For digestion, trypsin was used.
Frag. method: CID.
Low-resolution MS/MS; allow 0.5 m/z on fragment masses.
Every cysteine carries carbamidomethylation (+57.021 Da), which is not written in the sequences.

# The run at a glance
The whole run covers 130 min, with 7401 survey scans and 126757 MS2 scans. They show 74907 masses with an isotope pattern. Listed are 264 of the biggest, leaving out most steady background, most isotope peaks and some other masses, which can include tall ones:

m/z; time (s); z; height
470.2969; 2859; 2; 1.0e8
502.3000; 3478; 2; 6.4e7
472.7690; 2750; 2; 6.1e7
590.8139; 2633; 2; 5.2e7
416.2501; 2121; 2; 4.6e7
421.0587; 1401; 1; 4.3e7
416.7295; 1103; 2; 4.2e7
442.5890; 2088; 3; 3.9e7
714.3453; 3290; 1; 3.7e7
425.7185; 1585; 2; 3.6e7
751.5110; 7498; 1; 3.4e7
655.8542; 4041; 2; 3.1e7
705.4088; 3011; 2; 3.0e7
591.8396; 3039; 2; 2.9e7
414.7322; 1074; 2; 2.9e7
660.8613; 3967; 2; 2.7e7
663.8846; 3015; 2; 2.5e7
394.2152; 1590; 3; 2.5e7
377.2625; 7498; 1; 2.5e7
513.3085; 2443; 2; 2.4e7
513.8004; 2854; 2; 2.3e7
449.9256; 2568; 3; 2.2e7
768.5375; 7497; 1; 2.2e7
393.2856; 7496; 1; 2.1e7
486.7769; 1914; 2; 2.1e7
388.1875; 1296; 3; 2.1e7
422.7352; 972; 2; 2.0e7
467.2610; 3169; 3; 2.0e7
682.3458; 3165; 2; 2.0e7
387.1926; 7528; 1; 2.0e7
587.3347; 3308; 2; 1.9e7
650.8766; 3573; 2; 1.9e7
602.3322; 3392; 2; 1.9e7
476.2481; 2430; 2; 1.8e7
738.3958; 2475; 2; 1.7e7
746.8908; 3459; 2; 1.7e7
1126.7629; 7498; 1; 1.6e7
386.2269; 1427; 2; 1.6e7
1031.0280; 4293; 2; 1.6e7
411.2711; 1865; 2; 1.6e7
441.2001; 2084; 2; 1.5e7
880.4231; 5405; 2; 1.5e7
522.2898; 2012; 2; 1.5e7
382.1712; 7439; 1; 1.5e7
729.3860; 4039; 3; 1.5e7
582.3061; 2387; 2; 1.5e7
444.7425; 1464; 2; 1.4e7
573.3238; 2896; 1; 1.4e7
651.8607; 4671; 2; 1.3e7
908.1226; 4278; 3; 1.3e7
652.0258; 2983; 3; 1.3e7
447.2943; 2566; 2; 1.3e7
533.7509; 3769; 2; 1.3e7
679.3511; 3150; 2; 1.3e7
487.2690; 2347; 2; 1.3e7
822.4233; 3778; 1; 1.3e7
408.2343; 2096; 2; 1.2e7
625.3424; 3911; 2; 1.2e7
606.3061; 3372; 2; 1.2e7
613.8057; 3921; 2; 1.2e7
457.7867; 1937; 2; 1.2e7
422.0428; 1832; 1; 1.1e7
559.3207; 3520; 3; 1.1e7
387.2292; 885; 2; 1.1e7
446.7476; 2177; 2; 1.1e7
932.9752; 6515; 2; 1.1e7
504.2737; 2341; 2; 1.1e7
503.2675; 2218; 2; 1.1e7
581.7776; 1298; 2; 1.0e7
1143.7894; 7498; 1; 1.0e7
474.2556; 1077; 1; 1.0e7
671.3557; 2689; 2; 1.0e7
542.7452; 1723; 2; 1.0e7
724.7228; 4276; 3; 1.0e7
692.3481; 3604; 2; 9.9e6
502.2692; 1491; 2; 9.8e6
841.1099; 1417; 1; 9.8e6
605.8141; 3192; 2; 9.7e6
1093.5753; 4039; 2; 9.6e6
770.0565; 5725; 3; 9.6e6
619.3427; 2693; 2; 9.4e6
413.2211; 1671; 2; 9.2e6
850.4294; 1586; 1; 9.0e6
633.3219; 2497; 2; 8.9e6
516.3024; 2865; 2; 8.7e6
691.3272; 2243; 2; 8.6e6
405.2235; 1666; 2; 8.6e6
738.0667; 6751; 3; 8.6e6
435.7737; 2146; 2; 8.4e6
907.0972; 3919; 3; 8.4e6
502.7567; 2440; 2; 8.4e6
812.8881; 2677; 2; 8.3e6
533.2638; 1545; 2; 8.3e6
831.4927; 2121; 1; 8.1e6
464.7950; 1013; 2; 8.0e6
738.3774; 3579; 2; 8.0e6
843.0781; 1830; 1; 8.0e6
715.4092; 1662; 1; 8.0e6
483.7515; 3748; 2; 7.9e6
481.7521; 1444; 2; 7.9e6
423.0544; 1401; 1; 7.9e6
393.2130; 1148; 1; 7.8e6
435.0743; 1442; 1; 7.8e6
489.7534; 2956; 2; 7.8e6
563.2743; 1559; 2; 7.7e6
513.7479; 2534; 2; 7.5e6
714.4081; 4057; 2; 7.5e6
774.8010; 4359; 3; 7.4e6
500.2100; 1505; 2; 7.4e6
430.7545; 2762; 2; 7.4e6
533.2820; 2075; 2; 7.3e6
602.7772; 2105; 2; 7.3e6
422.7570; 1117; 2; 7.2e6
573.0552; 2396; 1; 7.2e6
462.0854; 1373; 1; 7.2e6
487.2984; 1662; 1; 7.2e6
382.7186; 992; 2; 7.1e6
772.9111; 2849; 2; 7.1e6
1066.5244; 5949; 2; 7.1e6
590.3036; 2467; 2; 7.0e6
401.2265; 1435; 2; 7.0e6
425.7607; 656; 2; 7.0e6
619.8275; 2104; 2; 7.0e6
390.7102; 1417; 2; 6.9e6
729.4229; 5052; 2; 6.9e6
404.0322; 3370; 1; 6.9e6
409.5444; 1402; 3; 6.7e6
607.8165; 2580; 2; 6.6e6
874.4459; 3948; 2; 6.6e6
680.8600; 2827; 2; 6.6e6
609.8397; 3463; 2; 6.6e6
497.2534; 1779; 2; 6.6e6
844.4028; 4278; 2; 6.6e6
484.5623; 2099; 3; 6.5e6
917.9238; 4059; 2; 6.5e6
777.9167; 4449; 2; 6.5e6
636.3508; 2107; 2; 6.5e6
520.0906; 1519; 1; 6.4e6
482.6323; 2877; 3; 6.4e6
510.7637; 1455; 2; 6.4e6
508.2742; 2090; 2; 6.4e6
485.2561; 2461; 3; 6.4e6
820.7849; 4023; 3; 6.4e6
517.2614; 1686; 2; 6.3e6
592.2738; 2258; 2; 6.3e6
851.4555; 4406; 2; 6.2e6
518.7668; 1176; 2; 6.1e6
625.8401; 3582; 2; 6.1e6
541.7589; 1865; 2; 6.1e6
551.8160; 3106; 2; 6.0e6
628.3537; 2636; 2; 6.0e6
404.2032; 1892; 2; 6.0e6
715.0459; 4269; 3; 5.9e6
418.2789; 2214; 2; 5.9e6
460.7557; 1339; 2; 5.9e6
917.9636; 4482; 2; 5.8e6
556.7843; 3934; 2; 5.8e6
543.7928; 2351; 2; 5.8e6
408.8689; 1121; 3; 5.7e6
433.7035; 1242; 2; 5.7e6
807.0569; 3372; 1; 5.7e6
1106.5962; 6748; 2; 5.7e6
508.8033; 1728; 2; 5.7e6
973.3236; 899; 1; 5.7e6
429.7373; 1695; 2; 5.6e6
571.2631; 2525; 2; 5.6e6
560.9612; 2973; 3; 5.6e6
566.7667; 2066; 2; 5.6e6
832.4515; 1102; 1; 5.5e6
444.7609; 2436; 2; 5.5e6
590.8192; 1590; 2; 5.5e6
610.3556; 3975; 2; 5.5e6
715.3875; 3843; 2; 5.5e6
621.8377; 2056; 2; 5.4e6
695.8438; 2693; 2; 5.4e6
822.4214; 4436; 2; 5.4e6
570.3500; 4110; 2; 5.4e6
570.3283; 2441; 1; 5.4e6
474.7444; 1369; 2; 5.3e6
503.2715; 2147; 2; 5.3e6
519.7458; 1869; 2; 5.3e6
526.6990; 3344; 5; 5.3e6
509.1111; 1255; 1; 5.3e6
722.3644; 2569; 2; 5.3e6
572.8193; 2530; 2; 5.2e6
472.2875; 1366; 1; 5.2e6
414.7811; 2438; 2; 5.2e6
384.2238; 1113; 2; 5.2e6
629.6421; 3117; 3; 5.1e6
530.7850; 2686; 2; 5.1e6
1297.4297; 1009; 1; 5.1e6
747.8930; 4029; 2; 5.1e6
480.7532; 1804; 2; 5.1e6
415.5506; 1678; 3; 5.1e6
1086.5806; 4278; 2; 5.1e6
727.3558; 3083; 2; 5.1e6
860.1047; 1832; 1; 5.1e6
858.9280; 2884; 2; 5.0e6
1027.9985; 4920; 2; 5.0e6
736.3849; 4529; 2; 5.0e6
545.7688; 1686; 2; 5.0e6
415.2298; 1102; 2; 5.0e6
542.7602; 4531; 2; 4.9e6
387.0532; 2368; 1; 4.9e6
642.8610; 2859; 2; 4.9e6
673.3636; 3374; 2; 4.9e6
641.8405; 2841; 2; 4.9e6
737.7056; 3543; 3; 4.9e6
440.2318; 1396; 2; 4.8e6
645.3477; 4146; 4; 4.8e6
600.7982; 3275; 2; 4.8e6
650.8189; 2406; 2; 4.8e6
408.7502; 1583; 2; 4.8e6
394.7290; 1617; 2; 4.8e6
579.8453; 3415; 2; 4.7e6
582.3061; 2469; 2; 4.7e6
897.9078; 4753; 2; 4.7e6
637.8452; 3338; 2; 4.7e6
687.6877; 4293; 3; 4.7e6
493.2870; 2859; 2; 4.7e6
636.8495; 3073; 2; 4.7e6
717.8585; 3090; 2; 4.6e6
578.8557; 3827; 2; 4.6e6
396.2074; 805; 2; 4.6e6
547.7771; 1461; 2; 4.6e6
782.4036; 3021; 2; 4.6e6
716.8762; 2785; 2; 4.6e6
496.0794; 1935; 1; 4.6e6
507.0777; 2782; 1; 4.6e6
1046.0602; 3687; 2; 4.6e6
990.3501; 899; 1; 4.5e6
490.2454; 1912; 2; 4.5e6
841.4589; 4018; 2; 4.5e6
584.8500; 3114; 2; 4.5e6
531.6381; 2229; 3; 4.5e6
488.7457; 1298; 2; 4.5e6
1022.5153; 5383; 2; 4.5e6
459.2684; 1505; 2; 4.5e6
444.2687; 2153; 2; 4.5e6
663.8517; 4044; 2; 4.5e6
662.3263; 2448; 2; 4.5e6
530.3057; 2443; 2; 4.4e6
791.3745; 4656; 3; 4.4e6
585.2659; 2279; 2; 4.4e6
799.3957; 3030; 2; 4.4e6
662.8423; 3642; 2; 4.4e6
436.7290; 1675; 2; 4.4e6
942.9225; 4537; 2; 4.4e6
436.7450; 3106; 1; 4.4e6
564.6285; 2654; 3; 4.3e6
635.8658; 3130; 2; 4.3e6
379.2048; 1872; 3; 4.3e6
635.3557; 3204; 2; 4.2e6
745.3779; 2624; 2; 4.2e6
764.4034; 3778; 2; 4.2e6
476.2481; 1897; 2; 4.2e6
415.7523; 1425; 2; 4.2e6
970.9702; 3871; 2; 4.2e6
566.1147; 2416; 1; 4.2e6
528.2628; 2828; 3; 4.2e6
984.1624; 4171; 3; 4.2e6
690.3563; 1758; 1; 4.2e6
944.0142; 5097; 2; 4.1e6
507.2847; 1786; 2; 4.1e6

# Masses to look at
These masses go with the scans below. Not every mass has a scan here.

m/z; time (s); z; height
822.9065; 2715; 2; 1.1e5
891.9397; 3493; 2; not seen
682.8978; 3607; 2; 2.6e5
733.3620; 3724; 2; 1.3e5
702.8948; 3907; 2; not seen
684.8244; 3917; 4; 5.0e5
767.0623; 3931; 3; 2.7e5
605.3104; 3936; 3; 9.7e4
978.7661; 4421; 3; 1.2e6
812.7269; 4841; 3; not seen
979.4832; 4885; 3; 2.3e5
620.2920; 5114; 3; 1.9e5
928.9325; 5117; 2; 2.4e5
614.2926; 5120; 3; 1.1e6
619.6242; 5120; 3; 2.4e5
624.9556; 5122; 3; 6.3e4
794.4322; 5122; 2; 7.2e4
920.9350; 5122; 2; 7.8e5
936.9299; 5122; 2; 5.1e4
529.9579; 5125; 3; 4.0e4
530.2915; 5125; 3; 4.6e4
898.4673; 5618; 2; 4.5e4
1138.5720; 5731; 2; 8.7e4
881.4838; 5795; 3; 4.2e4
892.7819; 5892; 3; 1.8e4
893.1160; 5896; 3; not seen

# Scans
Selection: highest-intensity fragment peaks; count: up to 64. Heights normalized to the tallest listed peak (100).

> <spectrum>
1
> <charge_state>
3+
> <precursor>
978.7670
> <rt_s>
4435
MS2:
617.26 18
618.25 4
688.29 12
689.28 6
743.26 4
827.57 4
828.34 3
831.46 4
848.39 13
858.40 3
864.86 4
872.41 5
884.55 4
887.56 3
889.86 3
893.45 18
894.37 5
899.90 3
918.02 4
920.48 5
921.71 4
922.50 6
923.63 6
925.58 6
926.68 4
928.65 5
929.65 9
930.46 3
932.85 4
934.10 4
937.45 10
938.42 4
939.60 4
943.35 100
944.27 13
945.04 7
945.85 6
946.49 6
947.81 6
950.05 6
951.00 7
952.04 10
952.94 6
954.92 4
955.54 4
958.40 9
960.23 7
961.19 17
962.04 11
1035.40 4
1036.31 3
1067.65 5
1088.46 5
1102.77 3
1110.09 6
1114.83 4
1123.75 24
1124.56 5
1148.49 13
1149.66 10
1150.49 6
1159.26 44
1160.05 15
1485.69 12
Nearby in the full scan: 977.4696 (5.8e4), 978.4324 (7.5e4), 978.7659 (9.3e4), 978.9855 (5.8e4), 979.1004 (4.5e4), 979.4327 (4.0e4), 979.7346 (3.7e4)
Ion assignments:
617.26: y5
688.29: y6
858.40: y8
1088.46: y10
864.86: y16(2+)
893.45: y17(2+)
950.05: y18(2+)
922.50: b7
1035.40: b8
1148.49: b9
831.46: b14(2+)
923.63: b16(2+)
1123.75: b20(2+)
1159.26: b21(2+) or y11
618.25: y5+i
689.28: y6+i
1149.66: b9+i
Call: DTHFEEYIIGPDDELADDGLAPDEEK at M+1 90%

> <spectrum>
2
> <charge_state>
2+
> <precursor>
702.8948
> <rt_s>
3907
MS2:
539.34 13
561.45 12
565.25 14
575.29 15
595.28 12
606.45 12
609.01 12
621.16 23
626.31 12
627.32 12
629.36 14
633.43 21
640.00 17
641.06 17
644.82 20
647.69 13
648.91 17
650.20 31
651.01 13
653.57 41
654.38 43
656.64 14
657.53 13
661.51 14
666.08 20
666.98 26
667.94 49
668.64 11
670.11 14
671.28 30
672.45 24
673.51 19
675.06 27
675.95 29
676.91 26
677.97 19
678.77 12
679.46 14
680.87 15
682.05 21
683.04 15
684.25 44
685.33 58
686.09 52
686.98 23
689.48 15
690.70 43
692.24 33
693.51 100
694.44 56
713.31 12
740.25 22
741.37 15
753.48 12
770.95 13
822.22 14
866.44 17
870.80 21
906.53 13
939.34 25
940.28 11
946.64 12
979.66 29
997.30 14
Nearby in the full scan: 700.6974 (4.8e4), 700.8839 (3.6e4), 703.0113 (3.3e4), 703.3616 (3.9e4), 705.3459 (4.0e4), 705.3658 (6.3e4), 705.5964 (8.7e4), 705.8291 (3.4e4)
Ion assignments:
621.16: y5
692.24: y6
866.44: y8
539.34: b5
626.31: b6
713.31: b7
693.51: precursor-18(2+)
Call: LLAQLSSAGLFER 90%

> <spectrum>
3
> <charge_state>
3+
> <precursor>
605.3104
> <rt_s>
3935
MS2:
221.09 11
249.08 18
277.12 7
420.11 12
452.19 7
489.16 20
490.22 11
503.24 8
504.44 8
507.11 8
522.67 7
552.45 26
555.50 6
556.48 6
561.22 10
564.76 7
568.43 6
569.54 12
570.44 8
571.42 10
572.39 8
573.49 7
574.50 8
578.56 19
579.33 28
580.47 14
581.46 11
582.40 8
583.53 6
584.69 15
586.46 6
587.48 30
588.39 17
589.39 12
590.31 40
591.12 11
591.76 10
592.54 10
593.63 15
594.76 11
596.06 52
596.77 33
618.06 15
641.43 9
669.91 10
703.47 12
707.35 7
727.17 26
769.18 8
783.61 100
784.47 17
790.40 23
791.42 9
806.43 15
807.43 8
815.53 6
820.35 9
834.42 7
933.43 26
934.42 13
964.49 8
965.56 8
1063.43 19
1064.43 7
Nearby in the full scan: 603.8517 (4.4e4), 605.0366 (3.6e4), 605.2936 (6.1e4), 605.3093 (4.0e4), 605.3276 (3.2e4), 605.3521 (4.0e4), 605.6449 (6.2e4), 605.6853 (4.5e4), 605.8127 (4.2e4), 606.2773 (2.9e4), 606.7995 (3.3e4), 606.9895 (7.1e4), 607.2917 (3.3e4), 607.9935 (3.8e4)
Ion assignments:
579.33: y5
806.43: y7
769.18: y13(2+)
277.12: b2
618.06: b10(2+)
552.45: b9-18(2+)
249.08: a2
561.22: b9(2+) or y5-18
580.47: y5+i
807.43: y7+i
Call: LYNPYQDLNIPTAYK at M+1 30% or none of these 70%

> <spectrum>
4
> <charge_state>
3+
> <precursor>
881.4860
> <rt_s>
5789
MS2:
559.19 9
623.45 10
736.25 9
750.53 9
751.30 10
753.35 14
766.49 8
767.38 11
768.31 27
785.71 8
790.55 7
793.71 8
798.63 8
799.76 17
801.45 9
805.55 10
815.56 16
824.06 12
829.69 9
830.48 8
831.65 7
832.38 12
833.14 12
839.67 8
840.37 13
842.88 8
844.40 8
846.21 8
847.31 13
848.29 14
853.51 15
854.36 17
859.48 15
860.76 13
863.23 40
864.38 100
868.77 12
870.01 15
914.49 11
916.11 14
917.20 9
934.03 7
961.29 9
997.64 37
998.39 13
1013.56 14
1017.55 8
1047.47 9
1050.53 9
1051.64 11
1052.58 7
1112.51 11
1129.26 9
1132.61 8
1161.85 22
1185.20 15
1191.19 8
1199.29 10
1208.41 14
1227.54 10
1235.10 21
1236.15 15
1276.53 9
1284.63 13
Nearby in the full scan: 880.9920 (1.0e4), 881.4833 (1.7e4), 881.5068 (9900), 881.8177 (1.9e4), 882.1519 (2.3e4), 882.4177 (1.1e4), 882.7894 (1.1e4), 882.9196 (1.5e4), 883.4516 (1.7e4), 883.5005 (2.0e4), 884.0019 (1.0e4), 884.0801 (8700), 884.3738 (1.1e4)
Ion assignments:
559.19: y5
1017.55: y10
1132.61: y11
623.45: y12(2+)
815.56: y16(2+)
1208.41: y23(2+)
801.45: b7
914.49: b8
1013.56: b9
1284.63: b12
1185.20: b23(2+)
Call: LNPLSYLLVDGVLIDGDASQTAIVR 90%

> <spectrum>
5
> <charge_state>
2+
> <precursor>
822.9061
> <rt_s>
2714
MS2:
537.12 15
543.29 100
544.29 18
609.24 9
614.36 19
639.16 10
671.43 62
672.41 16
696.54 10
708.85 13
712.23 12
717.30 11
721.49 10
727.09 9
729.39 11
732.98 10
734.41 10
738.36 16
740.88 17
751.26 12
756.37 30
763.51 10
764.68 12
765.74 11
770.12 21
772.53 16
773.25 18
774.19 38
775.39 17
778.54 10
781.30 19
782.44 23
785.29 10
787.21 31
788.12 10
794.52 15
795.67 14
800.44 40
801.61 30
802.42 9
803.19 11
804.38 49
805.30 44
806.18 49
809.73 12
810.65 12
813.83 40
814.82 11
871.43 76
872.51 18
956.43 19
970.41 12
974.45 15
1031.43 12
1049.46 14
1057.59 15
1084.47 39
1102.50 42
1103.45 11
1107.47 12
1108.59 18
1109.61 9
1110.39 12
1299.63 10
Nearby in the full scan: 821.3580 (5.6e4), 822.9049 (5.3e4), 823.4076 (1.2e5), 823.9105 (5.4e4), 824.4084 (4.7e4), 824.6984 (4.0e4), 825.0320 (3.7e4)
Ion assignments:
543.29: y5
614.36: y6
671.43: y7
800.44: y8
871.43: y9
970.41: y10
1057.59: y11
974.45: b9
1031.43: b10
1102.50: b11
782.44: y8-18
756.37: b7-18
956.43: b9-18
1084.47: b11-18
813.83: precursor-18(2+)
544.29: y5+i
672.41: y7+i
872.51: y9+i
1103.45: b11+i
Call: EEELSSVAEGAPVTAR 90%

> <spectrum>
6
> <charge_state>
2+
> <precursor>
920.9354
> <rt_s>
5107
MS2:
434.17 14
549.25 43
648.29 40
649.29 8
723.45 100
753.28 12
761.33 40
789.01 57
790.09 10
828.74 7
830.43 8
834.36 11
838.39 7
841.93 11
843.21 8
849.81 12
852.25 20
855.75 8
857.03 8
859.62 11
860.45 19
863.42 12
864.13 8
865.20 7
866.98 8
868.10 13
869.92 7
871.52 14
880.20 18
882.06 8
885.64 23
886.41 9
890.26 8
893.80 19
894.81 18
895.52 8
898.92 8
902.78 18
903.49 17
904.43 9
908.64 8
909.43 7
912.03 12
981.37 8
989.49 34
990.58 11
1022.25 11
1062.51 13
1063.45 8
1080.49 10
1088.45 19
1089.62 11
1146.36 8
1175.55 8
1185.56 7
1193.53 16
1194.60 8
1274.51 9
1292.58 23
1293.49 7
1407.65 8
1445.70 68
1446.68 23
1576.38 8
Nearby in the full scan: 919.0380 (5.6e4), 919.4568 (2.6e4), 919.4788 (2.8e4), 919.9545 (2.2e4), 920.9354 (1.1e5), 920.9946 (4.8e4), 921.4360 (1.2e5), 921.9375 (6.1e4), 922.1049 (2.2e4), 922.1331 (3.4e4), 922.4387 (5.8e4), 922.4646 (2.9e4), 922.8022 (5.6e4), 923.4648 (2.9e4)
Ion assignments:
434.17: y3
549.25: y4
648.29: y5
761.33: y6
860.45: y7
989.49: y8
1088.45: y9
1445.70: y12
723.45: y12(2+)
789.01: y13(2+)
753.28: b6
852.25: b7
981.37: b8
1080.49: b9
1193.53: b10
1292.58: b11
1407.65: b12
834.36: b7-18
1062.51: b9-18
1175.55: b10-18
1274.51: b11-18
912.03: precursor-18(2+)
649.29: y5+i
990.58: y8+i
1063.45: b9-18+i
1089.62: y9+i
1194.60: b10+i
1293.49: b11+i
1446.68: y12+i
Call: TYMPEMVEVLVDCVR 99%

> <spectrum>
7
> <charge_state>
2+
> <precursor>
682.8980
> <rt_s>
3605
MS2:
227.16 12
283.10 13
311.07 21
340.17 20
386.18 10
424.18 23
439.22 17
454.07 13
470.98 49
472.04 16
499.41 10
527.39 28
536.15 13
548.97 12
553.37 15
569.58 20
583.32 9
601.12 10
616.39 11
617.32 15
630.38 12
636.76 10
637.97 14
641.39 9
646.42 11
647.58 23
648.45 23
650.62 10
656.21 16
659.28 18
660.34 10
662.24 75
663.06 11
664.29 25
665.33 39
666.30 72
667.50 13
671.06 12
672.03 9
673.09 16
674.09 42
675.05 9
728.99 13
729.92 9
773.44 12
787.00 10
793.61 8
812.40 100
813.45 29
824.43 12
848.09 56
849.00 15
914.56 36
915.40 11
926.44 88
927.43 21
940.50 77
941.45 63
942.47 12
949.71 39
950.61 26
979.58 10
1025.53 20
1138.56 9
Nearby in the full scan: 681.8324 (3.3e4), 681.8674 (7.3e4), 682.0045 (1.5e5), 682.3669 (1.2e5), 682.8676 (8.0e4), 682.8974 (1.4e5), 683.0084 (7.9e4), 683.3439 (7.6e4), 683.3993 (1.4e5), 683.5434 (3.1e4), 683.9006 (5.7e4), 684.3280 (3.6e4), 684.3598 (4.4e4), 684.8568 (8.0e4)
Ion assignments:
386.18: y3
499.41: y4
812.40: y7
926.44: y8
1025.53: y9
1138.56: y10
227.16: b2
340.17: b3
439.22: b4
553.37: b5
979.58: b9
674.09: precursor-18(2+)
813.45: y7+i
927.43: y8+i
Call: LLLVNPTDINPR 99%

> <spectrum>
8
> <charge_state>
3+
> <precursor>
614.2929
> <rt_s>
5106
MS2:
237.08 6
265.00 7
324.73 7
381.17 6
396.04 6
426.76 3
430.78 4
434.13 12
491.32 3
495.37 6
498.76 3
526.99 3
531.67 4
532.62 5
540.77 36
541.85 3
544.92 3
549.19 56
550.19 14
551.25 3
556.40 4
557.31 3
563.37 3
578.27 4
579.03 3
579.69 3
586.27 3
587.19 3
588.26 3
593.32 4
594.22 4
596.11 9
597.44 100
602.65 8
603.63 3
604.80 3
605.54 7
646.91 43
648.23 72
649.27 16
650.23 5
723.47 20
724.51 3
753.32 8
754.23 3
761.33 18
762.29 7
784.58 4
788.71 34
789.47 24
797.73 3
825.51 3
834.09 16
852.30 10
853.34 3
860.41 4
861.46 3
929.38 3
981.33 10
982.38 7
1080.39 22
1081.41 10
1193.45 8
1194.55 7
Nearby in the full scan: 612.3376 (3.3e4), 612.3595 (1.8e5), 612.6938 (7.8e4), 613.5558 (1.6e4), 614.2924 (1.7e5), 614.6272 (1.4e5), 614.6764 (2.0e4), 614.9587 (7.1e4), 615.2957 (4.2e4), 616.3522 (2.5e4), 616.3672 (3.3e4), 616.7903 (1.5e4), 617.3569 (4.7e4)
Same neutral mass as scan 6, at another charge and at about the same time. Recurring here: scan 6's b10, y3, y4, y5, y6, y7, y12(2+) and y13(2+).
Ion assignments:
434.13: y3
549.19: y4
648.23: y5
761.33: y6
381.17: y6(2+)
860.41: y7
430.78: y7(2+)
495.37: y8(2+)
544.92: y9(2+)
723.47: y12(2+)
788.71: y13(2+)
265.00: b2
396.04: b3
753.32: b6
852.30: b7
426.76: b7(2+)
981.33: b8
491.32: b8(2+)
1080.39: b9
540.77: b9(2+)
1193.45: b10
597.44: b10(2+)
646.91: b11(2+)
834.09: b14(2+)
531.67: b9-18(2+)
588.26: b10-18(2+)
237.08: a2
594.22: a5
550.19: y4+i
649.27: y5+i
754.23: b6+i
762.29: y6+i
853.34: b7+i
861.46: y7+i
982.38: b8+i
1081.41: b9+i
1194.55: b10+i
Call: TYMPEMVEVLVDCVR 99%

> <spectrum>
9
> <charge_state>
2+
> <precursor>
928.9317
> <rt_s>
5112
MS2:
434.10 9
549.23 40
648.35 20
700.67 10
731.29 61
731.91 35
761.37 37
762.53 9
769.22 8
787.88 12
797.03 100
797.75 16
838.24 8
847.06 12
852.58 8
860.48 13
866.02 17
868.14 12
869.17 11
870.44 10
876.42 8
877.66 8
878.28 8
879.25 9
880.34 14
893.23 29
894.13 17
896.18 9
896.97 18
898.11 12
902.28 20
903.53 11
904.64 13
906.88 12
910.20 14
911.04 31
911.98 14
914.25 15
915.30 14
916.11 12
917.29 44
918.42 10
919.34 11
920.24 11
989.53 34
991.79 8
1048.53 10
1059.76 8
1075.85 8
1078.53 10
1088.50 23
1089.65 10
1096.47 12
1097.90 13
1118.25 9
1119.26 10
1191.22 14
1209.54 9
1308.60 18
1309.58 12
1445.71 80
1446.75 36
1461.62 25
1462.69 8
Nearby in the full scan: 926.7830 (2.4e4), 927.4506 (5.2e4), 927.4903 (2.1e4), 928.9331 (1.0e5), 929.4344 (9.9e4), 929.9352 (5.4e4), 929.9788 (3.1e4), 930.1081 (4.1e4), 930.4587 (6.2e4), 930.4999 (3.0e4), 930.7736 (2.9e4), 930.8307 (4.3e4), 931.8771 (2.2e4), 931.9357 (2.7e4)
Compared with scan 8, this peptide measures about 15.99 Da heavier. Recurring here: that scan's y3, y4, y5, y6 and y7. Moved by the same mass, divided by the ion's charge: that scan's b6 to 769.22, b9 to 1096.47, b10 to 1209.54, y12(2+) to 731.29, y13(2+) to 797.03.
Ion assignments:
434.10: y3
549.23: y4
648.35: y5
761.37: y6
860.48: y7
989.53: y8
1088.50: y9
1461.62: y12
731.29: y12(2+)
797.03: y13(2+)
878.28: y14(2+)
769.22: b6
1096.47: b9
1209.54: b10
1308.60: b11
1078.53: b9-18
762.53: y6+i
1089.65: y9+i
1309.58: b11+i
1462.69: y12+i
Call: TYMPEM[+15.9949]VEVLVDCVR 95%

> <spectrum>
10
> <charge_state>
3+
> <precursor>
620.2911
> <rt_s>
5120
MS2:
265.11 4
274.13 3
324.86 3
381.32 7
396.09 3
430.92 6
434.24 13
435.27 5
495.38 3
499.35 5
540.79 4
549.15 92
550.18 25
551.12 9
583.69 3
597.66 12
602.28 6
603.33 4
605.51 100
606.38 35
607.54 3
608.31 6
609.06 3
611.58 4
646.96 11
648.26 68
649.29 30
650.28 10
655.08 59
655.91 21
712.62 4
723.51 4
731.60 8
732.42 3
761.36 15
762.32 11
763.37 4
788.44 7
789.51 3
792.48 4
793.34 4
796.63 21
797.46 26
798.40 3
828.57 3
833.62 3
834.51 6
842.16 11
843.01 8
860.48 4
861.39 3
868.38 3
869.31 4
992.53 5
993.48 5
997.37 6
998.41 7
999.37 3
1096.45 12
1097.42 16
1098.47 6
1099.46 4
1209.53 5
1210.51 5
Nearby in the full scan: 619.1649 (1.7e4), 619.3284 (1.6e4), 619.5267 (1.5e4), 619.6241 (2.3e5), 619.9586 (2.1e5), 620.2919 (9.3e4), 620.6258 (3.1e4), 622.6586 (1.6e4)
Ion assignments:
274.13: y2
434.24: y3
549.15: y4
648.26: y5
761.36: y6
860.48: y7
430.92: y7(2+)
495.38: y8(2+)
796.63: y13(2+)
265.11: b2
396.09: b3
868.38: b7
997.37: b8
499.35: b8(2+)
1096.45: b9
1209.53: b10
605.51: b10(2+)
655.08: b11(2+)
792.48: b13(2+)
842.16: b14(2+)
435.27: y3+i
550.18: y4+i
649.29: y5+i
861.39: y7+i
Call: TYMPEM[+15.9949]VEVLVDCVR at M+2 95%

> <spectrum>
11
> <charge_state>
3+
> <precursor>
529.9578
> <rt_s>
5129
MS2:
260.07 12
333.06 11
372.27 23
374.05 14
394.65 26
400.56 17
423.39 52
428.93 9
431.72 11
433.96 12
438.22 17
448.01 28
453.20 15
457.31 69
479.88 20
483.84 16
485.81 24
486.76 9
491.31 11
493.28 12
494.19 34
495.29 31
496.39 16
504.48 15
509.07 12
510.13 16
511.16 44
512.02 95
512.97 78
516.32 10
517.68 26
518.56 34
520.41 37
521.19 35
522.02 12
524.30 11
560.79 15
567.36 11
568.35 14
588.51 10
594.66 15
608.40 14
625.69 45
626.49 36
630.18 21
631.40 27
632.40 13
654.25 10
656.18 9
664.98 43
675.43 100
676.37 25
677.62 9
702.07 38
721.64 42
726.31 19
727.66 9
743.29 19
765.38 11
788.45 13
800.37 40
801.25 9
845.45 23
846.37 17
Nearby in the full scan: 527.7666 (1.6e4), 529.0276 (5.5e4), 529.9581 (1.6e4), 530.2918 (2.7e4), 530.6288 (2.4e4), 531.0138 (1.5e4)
Ion assignments:
260.07: y2
504.48: y4
675.43: y6
788.45: y7
394.65: y7(2+)
845.45: y8
423.39: y8(2+)
479.88: y9(2+)
702.07: y13(2+)
630.18: b6
743.29: b7
372.27: b7(2+)
800.37: b8
457.31: b9(2+)
485.81: b10(2+)
608.40: b12(2+)
664.98: b13(2+)
721.64: b14(2+)
524.30: precursor-18(3+)
676.37: y6+i
801.25: b8+i
Call: ANMEALIGIGNMLLK 99%

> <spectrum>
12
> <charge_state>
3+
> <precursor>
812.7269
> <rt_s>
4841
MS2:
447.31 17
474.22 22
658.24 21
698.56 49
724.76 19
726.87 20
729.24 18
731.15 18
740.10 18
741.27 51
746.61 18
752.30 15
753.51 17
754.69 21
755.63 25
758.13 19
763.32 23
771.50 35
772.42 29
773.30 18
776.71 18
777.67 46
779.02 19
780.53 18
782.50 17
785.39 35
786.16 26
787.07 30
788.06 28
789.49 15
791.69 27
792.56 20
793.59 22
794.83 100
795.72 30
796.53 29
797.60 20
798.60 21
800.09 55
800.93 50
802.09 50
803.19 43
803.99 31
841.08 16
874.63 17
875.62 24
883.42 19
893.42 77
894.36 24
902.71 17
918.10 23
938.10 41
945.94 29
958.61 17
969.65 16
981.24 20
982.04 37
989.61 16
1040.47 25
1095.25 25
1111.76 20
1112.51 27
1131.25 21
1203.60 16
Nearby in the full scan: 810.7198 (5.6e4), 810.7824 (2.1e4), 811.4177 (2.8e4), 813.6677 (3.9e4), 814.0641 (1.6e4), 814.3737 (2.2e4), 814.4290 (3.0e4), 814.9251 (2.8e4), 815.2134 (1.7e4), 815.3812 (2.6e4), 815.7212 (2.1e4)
Ion assignments:
893.42: y7
1040.47: y8
1203.60: y9
938.10: y16(2+)
474.22: b4
658.24: b6
698.56: b13(2+)
883.42: b9-18
894.36: y7+i
Call: FNIVSPGADMSIYFPYTEQQK at M+1 85% or none of these 15%

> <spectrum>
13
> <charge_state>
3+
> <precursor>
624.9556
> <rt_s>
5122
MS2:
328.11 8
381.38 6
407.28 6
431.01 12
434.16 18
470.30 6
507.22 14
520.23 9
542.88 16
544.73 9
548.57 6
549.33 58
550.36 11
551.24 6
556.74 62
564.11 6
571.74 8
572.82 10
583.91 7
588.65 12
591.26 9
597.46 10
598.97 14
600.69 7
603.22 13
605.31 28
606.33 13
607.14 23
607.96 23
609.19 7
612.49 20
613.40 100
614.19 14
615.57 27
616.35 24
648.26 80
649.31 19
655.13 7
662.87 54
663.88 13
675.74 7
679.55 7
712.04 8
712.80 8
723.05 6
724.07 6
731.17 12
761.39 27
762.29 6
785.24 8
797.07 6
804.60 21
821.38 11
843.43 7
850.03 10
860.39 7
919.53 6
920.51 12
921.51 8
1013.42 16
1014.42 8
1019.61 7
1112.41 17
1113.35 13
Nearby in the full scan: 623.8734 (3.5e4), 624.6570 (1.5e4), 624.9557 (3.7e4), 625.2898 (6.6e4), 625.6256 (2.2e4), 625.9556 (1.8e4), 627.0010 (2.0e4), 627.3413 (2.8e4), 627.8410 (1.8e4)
Relative to scan 9, this peptide measures about 16.00 Da heavier. The peaks in common include scan 9's y3, y4, y5, y6 and y7. Shifted by that mass: scan 9's b6 to 785.24, b9 to 1112.41.
Ion assignments:
434.16: y3
549.33: y4
648.26: y5
761.39: y6
860.39: y7
431.01: y7(2+)
544.73: y9(2+)
785.24: b6
1013.42: b8
507.22: b8(2+)
1112.41: b9
556.74: b9(2+)
613.40: b10(2+)
662.87: b11(2+)
850.03: b14(2+)
843.43: y7-17
550.36: y4+i
649.31: y5+i
762.29: y6+i
1014.42: b8+i
1113.35: b9+i
Call: TYM[+15.9949]PEM[+15.9949]VEVLVDCVR 99%

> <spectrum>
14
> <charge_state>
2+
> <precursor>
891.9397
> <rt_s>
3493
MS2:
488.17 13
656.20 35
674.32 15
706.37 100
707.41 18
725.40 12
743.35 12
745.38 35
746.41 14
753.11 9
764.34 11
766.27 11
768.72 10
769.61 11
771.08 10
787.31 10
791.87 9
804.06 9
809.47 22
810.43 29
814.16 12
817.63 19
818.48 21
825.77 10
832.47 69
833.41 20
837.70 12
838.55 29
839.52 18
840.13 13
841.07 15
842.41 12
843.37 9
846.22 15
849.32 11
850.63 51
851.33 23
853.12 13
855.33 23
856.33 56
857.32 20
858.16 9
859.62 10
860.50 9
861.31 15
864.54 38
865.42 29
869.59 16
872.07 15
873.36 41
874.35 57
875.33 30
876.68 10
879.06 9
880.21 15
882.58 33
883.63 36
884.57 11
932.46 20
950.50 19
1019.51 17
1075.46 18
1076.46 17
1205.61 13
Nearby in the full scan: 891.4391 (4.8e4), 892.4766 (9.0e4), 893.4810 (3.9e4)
Ion assignments:
745.38: y7
832.47: y8
1075.46: y11
764.34: b7
851.33: b8
950.50: b9
1205.61: b12
932.46: b9-18
1019.51: b10-18
882.58: precursor-18(2+)
Call: MGLYLEGSVSPATSDVR at M+1 75% or none of these 25%

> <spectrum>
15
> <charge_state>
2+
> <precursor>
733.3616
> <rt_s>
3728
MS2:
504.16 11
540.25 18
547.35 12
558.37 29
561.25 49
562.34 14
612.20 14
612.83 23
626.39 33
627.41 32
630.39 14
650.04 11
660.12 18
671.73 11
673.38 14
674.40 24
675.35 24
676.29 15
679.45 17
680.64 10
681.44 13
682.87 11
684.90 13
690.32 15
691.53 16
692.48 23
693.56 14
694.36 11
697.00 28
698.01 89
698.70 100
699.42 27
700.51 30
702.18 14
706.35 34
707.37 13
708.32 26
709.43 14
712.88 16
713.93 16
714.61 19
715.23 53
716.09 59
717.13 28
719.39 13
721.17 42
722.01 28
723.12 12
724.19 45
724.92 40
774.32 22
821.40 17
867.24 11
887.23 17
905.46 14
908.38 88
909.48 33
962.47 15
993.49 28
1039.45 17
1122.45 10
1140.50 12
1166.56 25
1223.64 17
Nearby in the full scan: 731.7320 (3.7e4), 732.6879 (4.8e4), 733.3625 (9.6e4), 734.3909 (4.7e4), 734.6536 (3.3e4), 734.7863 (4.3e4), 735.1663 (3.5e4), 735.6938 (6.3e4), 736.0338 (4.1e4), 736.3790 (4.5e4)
Ion assignments:
504.16: y4
561.25: y5
674.40: y6
821.40: y7
993.49: y9
1122.45: y10
1223.64: y11
905.46: b8
962.47: b9
774.32: b7-18
724.19: precursor-18(2+)
562.34: y5+i
Call: EITEGDFLGEVTR 99%

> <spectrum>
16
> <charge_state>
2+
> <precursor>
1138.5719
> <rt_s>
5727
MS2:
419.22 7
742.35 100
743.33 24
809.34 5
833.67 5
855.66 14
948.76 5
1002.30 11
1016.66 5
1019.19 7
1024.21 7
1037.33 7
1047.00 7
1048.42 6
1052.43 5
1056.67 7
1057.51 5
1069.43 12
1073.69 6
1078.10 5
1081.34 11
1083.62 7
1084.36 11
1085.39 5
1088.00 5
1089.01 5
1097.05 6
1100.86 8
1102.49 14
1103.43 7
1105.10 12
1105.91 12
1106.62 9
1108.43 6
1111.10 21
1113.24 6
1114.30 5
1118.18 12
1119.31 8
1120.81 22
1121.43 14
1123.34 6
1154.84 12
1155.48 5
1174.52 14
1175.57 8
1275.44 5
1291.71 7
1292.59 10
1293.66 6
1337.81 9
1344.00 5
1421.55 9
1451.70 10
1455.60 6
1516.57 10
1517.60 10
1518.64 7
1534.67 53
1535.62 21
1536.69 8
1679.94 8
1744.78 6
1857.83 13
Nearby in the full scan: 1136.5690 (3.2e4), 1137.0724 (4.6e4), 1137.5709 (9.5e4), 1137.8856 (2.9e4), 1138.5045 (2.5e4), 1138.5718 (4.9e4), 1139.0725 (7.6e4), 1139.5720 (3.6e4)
Ion assignments:
419.22: y3
742.35: y6
855.66: y7
1002.30: y8
1174.52: y10
1337.81: y11
1451.70: y12
1102.49: b9
1421.55: b12
1534.67: b13
1744.78: b15
1857.83: b16
1084.36: b9-18
1516.57: b13-18
743.33: y6+i
1103.43: b9+i
1175.57: y10+i
1535.62: b13+i
Call: LAQSFDYNYGDFIPILRPF 99%

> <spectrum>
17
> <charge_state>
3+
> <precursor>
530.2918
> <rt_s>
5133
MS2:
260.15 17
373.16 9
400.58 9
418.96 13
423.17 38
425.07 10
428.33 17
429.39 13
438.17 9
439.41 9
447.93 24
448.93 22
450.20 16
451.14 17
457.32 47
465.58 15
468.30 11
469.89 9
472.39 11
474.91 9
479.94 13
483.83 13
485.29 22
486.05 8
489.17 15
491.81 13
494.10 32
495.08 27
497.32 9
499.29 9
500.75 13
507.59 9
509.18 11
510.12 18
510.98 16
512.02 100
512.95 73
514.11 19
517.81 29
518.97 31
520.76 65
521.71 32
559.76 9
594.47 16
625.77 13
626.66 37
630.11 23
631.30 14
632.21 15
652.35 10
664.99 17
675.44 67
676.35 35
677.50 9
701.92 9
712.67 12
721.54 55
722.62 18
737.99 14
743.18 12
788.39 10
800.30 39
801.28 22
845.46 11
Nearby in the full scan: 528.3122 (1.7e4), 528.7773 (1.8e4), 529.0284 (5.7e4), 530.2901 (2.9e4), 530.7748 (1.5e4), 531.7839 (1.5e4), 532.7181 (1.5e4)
Ion assignments:
260.15: y2
373.16: y3
675.44: y6
788.39: y7
845.46: y8
423.17: y8(2+)
479.94: y9(2+)
701.92: y13(2+)
630.11: b6
743.18: b7
800.30: b8
457.32: b9(2+)
664.99: b13(2+)
721.54: b14(2+)
676.35: y6+i
801.28: b8+i
Call: ANMEALIGIGNMLLK at M+1 99%

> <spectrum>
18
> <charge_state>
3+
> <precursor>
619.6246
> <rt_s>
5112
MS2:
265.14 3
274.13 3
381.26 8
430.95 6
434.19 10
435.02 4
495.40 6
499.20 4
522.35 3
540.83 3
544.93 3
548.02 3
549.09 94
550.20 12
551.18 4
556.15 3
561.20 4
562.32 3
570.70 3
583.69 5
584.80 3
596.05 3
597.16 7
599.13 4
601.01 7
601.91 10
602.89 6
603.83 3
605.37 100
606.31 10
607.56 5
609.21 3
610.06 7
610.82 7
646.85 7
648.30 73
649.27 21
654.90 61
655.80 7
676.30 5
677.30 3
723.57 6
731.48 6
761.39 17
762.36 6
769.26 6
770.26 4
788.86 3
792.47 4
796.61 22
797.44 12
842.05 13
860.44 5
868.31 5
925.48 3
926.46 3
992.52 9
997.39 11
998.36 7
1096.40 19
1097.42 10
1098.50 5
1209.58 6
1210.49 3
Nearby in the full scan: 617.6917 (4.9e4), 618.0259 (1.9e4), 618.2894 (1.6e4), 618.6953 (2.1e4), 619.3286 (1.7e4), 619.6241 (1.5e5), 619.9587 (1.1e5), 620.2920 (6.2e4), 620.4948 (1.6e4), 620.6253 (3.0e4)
Same neutral mass as scan 9, in a different charge state and at about the same time. Shared peaks include scan 9's b9, b10, y3, y5, y6, y7, y12(2+) and y13(2+).
Ion assignments:
274.13: y2
434.19: y3
648.30: y5
761.39: y6
860.44: y7
430.95: y7(2+)
495.40: y8(2+)
544.93: y9(2+)
731.48: y12(2+)
796.61: y13(2+)
265.14: b2
769.26: b6
868.31: b7
997.39: b8
499.20: b8(2+)
1096.40: b9
1209.58: b10
605.37: b10(2+)
654.90: b11(2+)
792.47: b13(2+)
842.05: b14(2+)
549.09: y4 or b9(2+)
435.02: y3+i
649.27: y5+i
762.36: y6+i
770.26: b6+i
998.36: b8+i
1097.42: b9+i
1210.49: b10+i
Call: TYMPEM[+15.9949]VEVLVDCVR 60% or TYM[+15.9949]PEMVEVLVDCVR 40%

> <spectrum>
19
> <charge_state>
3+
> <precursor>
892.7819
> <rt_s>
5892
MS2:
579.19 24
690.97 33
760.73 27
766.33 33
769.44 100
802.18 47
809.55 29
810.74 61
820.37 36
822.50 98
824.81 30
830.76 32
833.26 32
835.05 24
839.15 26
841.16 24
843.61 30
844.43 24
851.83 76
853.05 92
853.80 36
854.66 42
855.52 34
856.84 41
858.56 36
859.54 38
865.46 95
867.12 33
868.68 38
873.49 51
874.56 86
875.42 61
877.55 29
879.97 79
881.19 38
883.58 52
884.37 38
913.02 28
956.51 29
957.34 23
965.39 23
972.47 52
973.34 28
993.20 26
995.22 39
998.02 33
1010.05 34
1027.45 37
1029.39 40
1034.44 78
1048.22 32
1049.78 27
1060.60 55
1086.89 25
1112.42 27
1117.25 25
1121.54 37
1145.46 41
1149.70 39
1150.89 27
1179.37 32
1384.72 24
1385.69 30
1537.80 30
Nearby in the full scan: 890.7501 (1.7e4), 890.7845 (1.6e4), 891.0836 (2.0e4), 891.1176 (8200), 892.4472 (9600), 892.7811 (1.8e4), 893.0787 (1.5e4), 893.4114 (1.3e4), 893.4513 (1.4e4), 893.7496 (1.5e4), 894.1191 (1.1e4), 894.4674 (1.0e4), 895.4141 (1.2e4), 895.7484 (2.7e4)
Ion assignments:
579.19: y5
820.37: y7
1048.22: y9
1145.46: y10
760.73: y13(2+)
824.81: y14(2+)
853.05: y15(2+)
802.18: b7
873.49: b8
972.47: b9
1029.39: b10
1384.72: b13
766.33: b14(2+)
993.20: b18(2+)
1049.78: b19(2+)
1121.54: b21(2+)
1112.42: b21-18(2+)
973.34: b9+i
Call: DMAELELAVGQNLFPVEQLGSPYR 90%

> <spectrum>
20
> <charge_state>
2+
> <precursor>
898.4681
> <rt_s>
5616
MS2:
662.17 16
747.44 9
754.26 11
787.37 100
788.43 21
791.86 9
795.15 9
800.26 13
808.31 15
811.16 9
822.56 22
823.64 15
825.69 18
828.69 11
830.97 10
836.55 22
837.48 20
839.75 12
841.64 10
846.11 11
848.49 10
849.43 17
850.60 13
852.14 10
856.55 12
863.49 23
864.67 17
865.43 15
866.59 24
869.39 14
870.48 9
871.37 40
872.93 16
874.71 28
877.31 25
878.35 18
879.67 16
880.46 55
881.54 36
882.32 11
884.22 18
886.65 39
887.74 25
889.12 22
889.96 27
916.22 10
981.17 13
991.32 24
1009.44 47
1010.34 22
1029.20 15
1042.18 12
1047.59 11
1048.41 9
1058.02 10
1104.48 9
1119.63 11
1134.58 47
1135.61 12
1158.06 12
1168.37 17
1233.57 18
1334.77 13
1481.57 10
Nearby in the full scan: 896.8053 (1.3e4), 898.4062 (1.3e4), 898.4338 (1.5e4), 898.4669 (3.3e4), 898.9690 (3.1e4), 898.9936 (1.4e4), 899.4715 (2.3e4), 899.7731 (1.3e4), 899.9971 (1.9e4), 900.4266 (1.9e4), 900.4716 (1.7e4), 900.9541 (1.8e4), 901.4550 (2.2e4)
Ion assignments:
787.37: y7
1047.59: y9
1134.58: y10
1233.57: y11
662.17: b6
1009.44: b9
1334.77: b12
788.43: y7+i
1010.34: b9+i
1048.41: y9+i
1135.61: y10+i
Call: AAICFVSFLPDILDSK 80% or none of these 20%

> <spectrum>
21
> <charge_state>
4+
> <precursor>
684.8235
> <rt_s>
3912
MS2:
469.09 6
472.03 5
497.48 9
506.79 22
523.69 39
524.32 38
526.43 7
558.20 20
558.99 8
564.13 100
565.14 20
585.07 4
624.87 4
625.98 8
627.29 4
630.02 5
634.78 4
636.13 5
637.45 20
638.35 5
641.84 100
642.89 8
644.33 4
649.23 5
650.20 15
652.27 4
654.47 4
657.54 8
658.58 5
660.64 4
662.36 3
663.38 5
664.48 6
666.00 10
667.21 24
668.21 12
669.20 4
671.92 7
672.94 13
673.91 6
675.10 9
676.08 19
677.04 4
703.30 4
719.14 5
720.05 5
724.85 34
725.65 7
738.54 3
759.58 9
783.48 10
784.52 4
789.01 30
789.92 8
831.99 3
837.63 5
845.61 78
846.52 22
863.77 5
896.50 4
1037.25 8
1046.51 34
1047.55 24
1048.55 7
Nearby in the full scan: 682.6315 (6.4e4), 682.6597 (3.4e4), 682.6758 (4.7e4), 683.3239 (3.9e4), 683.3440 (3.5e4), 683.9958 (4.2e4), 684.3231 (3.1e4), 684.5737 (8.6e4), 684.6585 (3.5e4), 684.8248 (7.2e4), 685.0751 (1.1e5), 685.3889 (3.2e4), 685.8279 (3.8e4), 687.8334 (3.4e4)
Ion assignments: no ion series assigned
Call: unknown

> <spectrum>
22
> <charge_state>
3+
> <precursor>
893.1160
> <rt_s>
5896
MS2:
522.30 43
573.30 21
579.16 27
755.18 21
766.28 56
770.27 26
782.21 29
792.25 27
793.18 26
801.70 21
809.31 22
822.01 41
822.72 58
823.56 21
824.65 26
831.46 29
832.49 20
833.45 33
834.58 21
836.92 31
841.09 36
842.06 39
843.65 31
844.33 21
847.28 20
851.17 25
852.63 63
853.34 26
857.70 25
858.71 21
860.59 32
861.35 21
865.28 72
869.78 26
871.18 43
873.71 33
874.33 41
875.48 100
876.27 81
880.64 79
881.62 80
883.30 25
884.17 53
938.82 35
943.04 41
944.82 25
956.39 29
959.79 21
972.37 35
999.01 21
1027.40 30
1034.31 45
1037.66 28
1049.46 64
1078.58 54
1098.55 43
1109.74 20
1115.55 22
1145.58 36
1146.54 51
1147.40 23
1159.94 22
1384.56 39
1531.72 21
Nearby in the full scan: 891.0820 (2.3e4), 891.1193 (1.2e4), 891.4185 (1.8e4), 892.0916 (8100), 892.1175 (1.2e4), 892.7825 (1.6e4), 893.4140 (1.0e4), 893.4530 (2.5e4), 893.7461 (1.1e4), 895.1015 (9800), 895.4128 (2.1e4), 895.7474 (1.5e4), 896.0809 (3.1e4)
Ion assignments:
522.30: y4
579.16: y5
1145.58: y10
573.30: y10(2+)
824.65: y14(2+)
853.34: y15(2+)
1115.55: y20(2+)
972.37: b9
1384.56: b13
1531.72: b14
766.28: b14(2+)
1049.46: b19(2+)
Call: DMAELELAVGQNLFPVEQLGSPYR at M+1 90%

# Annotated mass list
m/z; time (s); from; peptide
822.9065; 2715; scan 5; EEELSSVAEGAPVTAR
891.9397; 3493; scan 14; MGLYLEGSVSPATSDVR at M+1 (uncertain)
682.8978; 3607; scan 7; LLLVNPTDINPR
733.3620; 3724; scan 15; EITEGDFLGEVTR
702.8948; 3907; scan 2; LLAQLSSAGLFER
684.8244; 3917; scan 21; unlabelled
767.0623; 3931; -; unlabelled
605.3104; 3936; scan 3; LYNPYQDLNIPTAYK at M+1 (only a guess)
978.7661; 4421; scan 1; DTHFEEYIIGPDDELADDGLAPDEEK at M+1
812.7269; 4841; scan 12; FNIVSPGADMSIYFPYTEQQK at M+1
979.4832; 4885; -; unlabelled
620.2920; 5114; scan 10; TYMPEM[+15.9949]VEVLVDCVR at M+2
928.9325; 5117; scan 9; TYMPEM[+15.9949]VEVLVDCVR
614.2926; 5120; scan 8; TYMPEMVEVLVDCVR
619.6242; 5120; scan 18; TYMPEM[+15.9949]VEVLVDCVR (site uncertain)
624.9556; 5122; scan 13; TYM[+15.9949]PEM[+15.9949]VEVLVDCVR
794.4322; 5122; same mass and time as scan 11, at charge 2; ANMEALIGIGNMLLK
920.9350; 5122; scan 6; TYMPEMVEVLVDCVR
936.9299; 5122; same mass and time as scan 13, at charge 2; TYM[+15.9949]PEM[+15.9949]VEVLVDCVR
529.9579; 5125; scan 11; ANMEALIGIGNMLLK
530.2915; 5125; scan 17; ANMEALIGIGNMLLK at M+1
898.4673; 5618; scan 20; AAICFVSFLPDILDSK (uncertain)
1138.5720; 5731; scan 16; LAQSFDYNYGDFIPILRPF
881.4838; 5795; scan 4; LNPLSYLLVDGVLIDGDASQTAIVR
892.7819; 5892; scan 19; DMAELELAVGQNLFPVEQLGSPYR
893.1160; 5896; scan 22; DMAELELAVGQNLFPVEQLGSPYR at M+1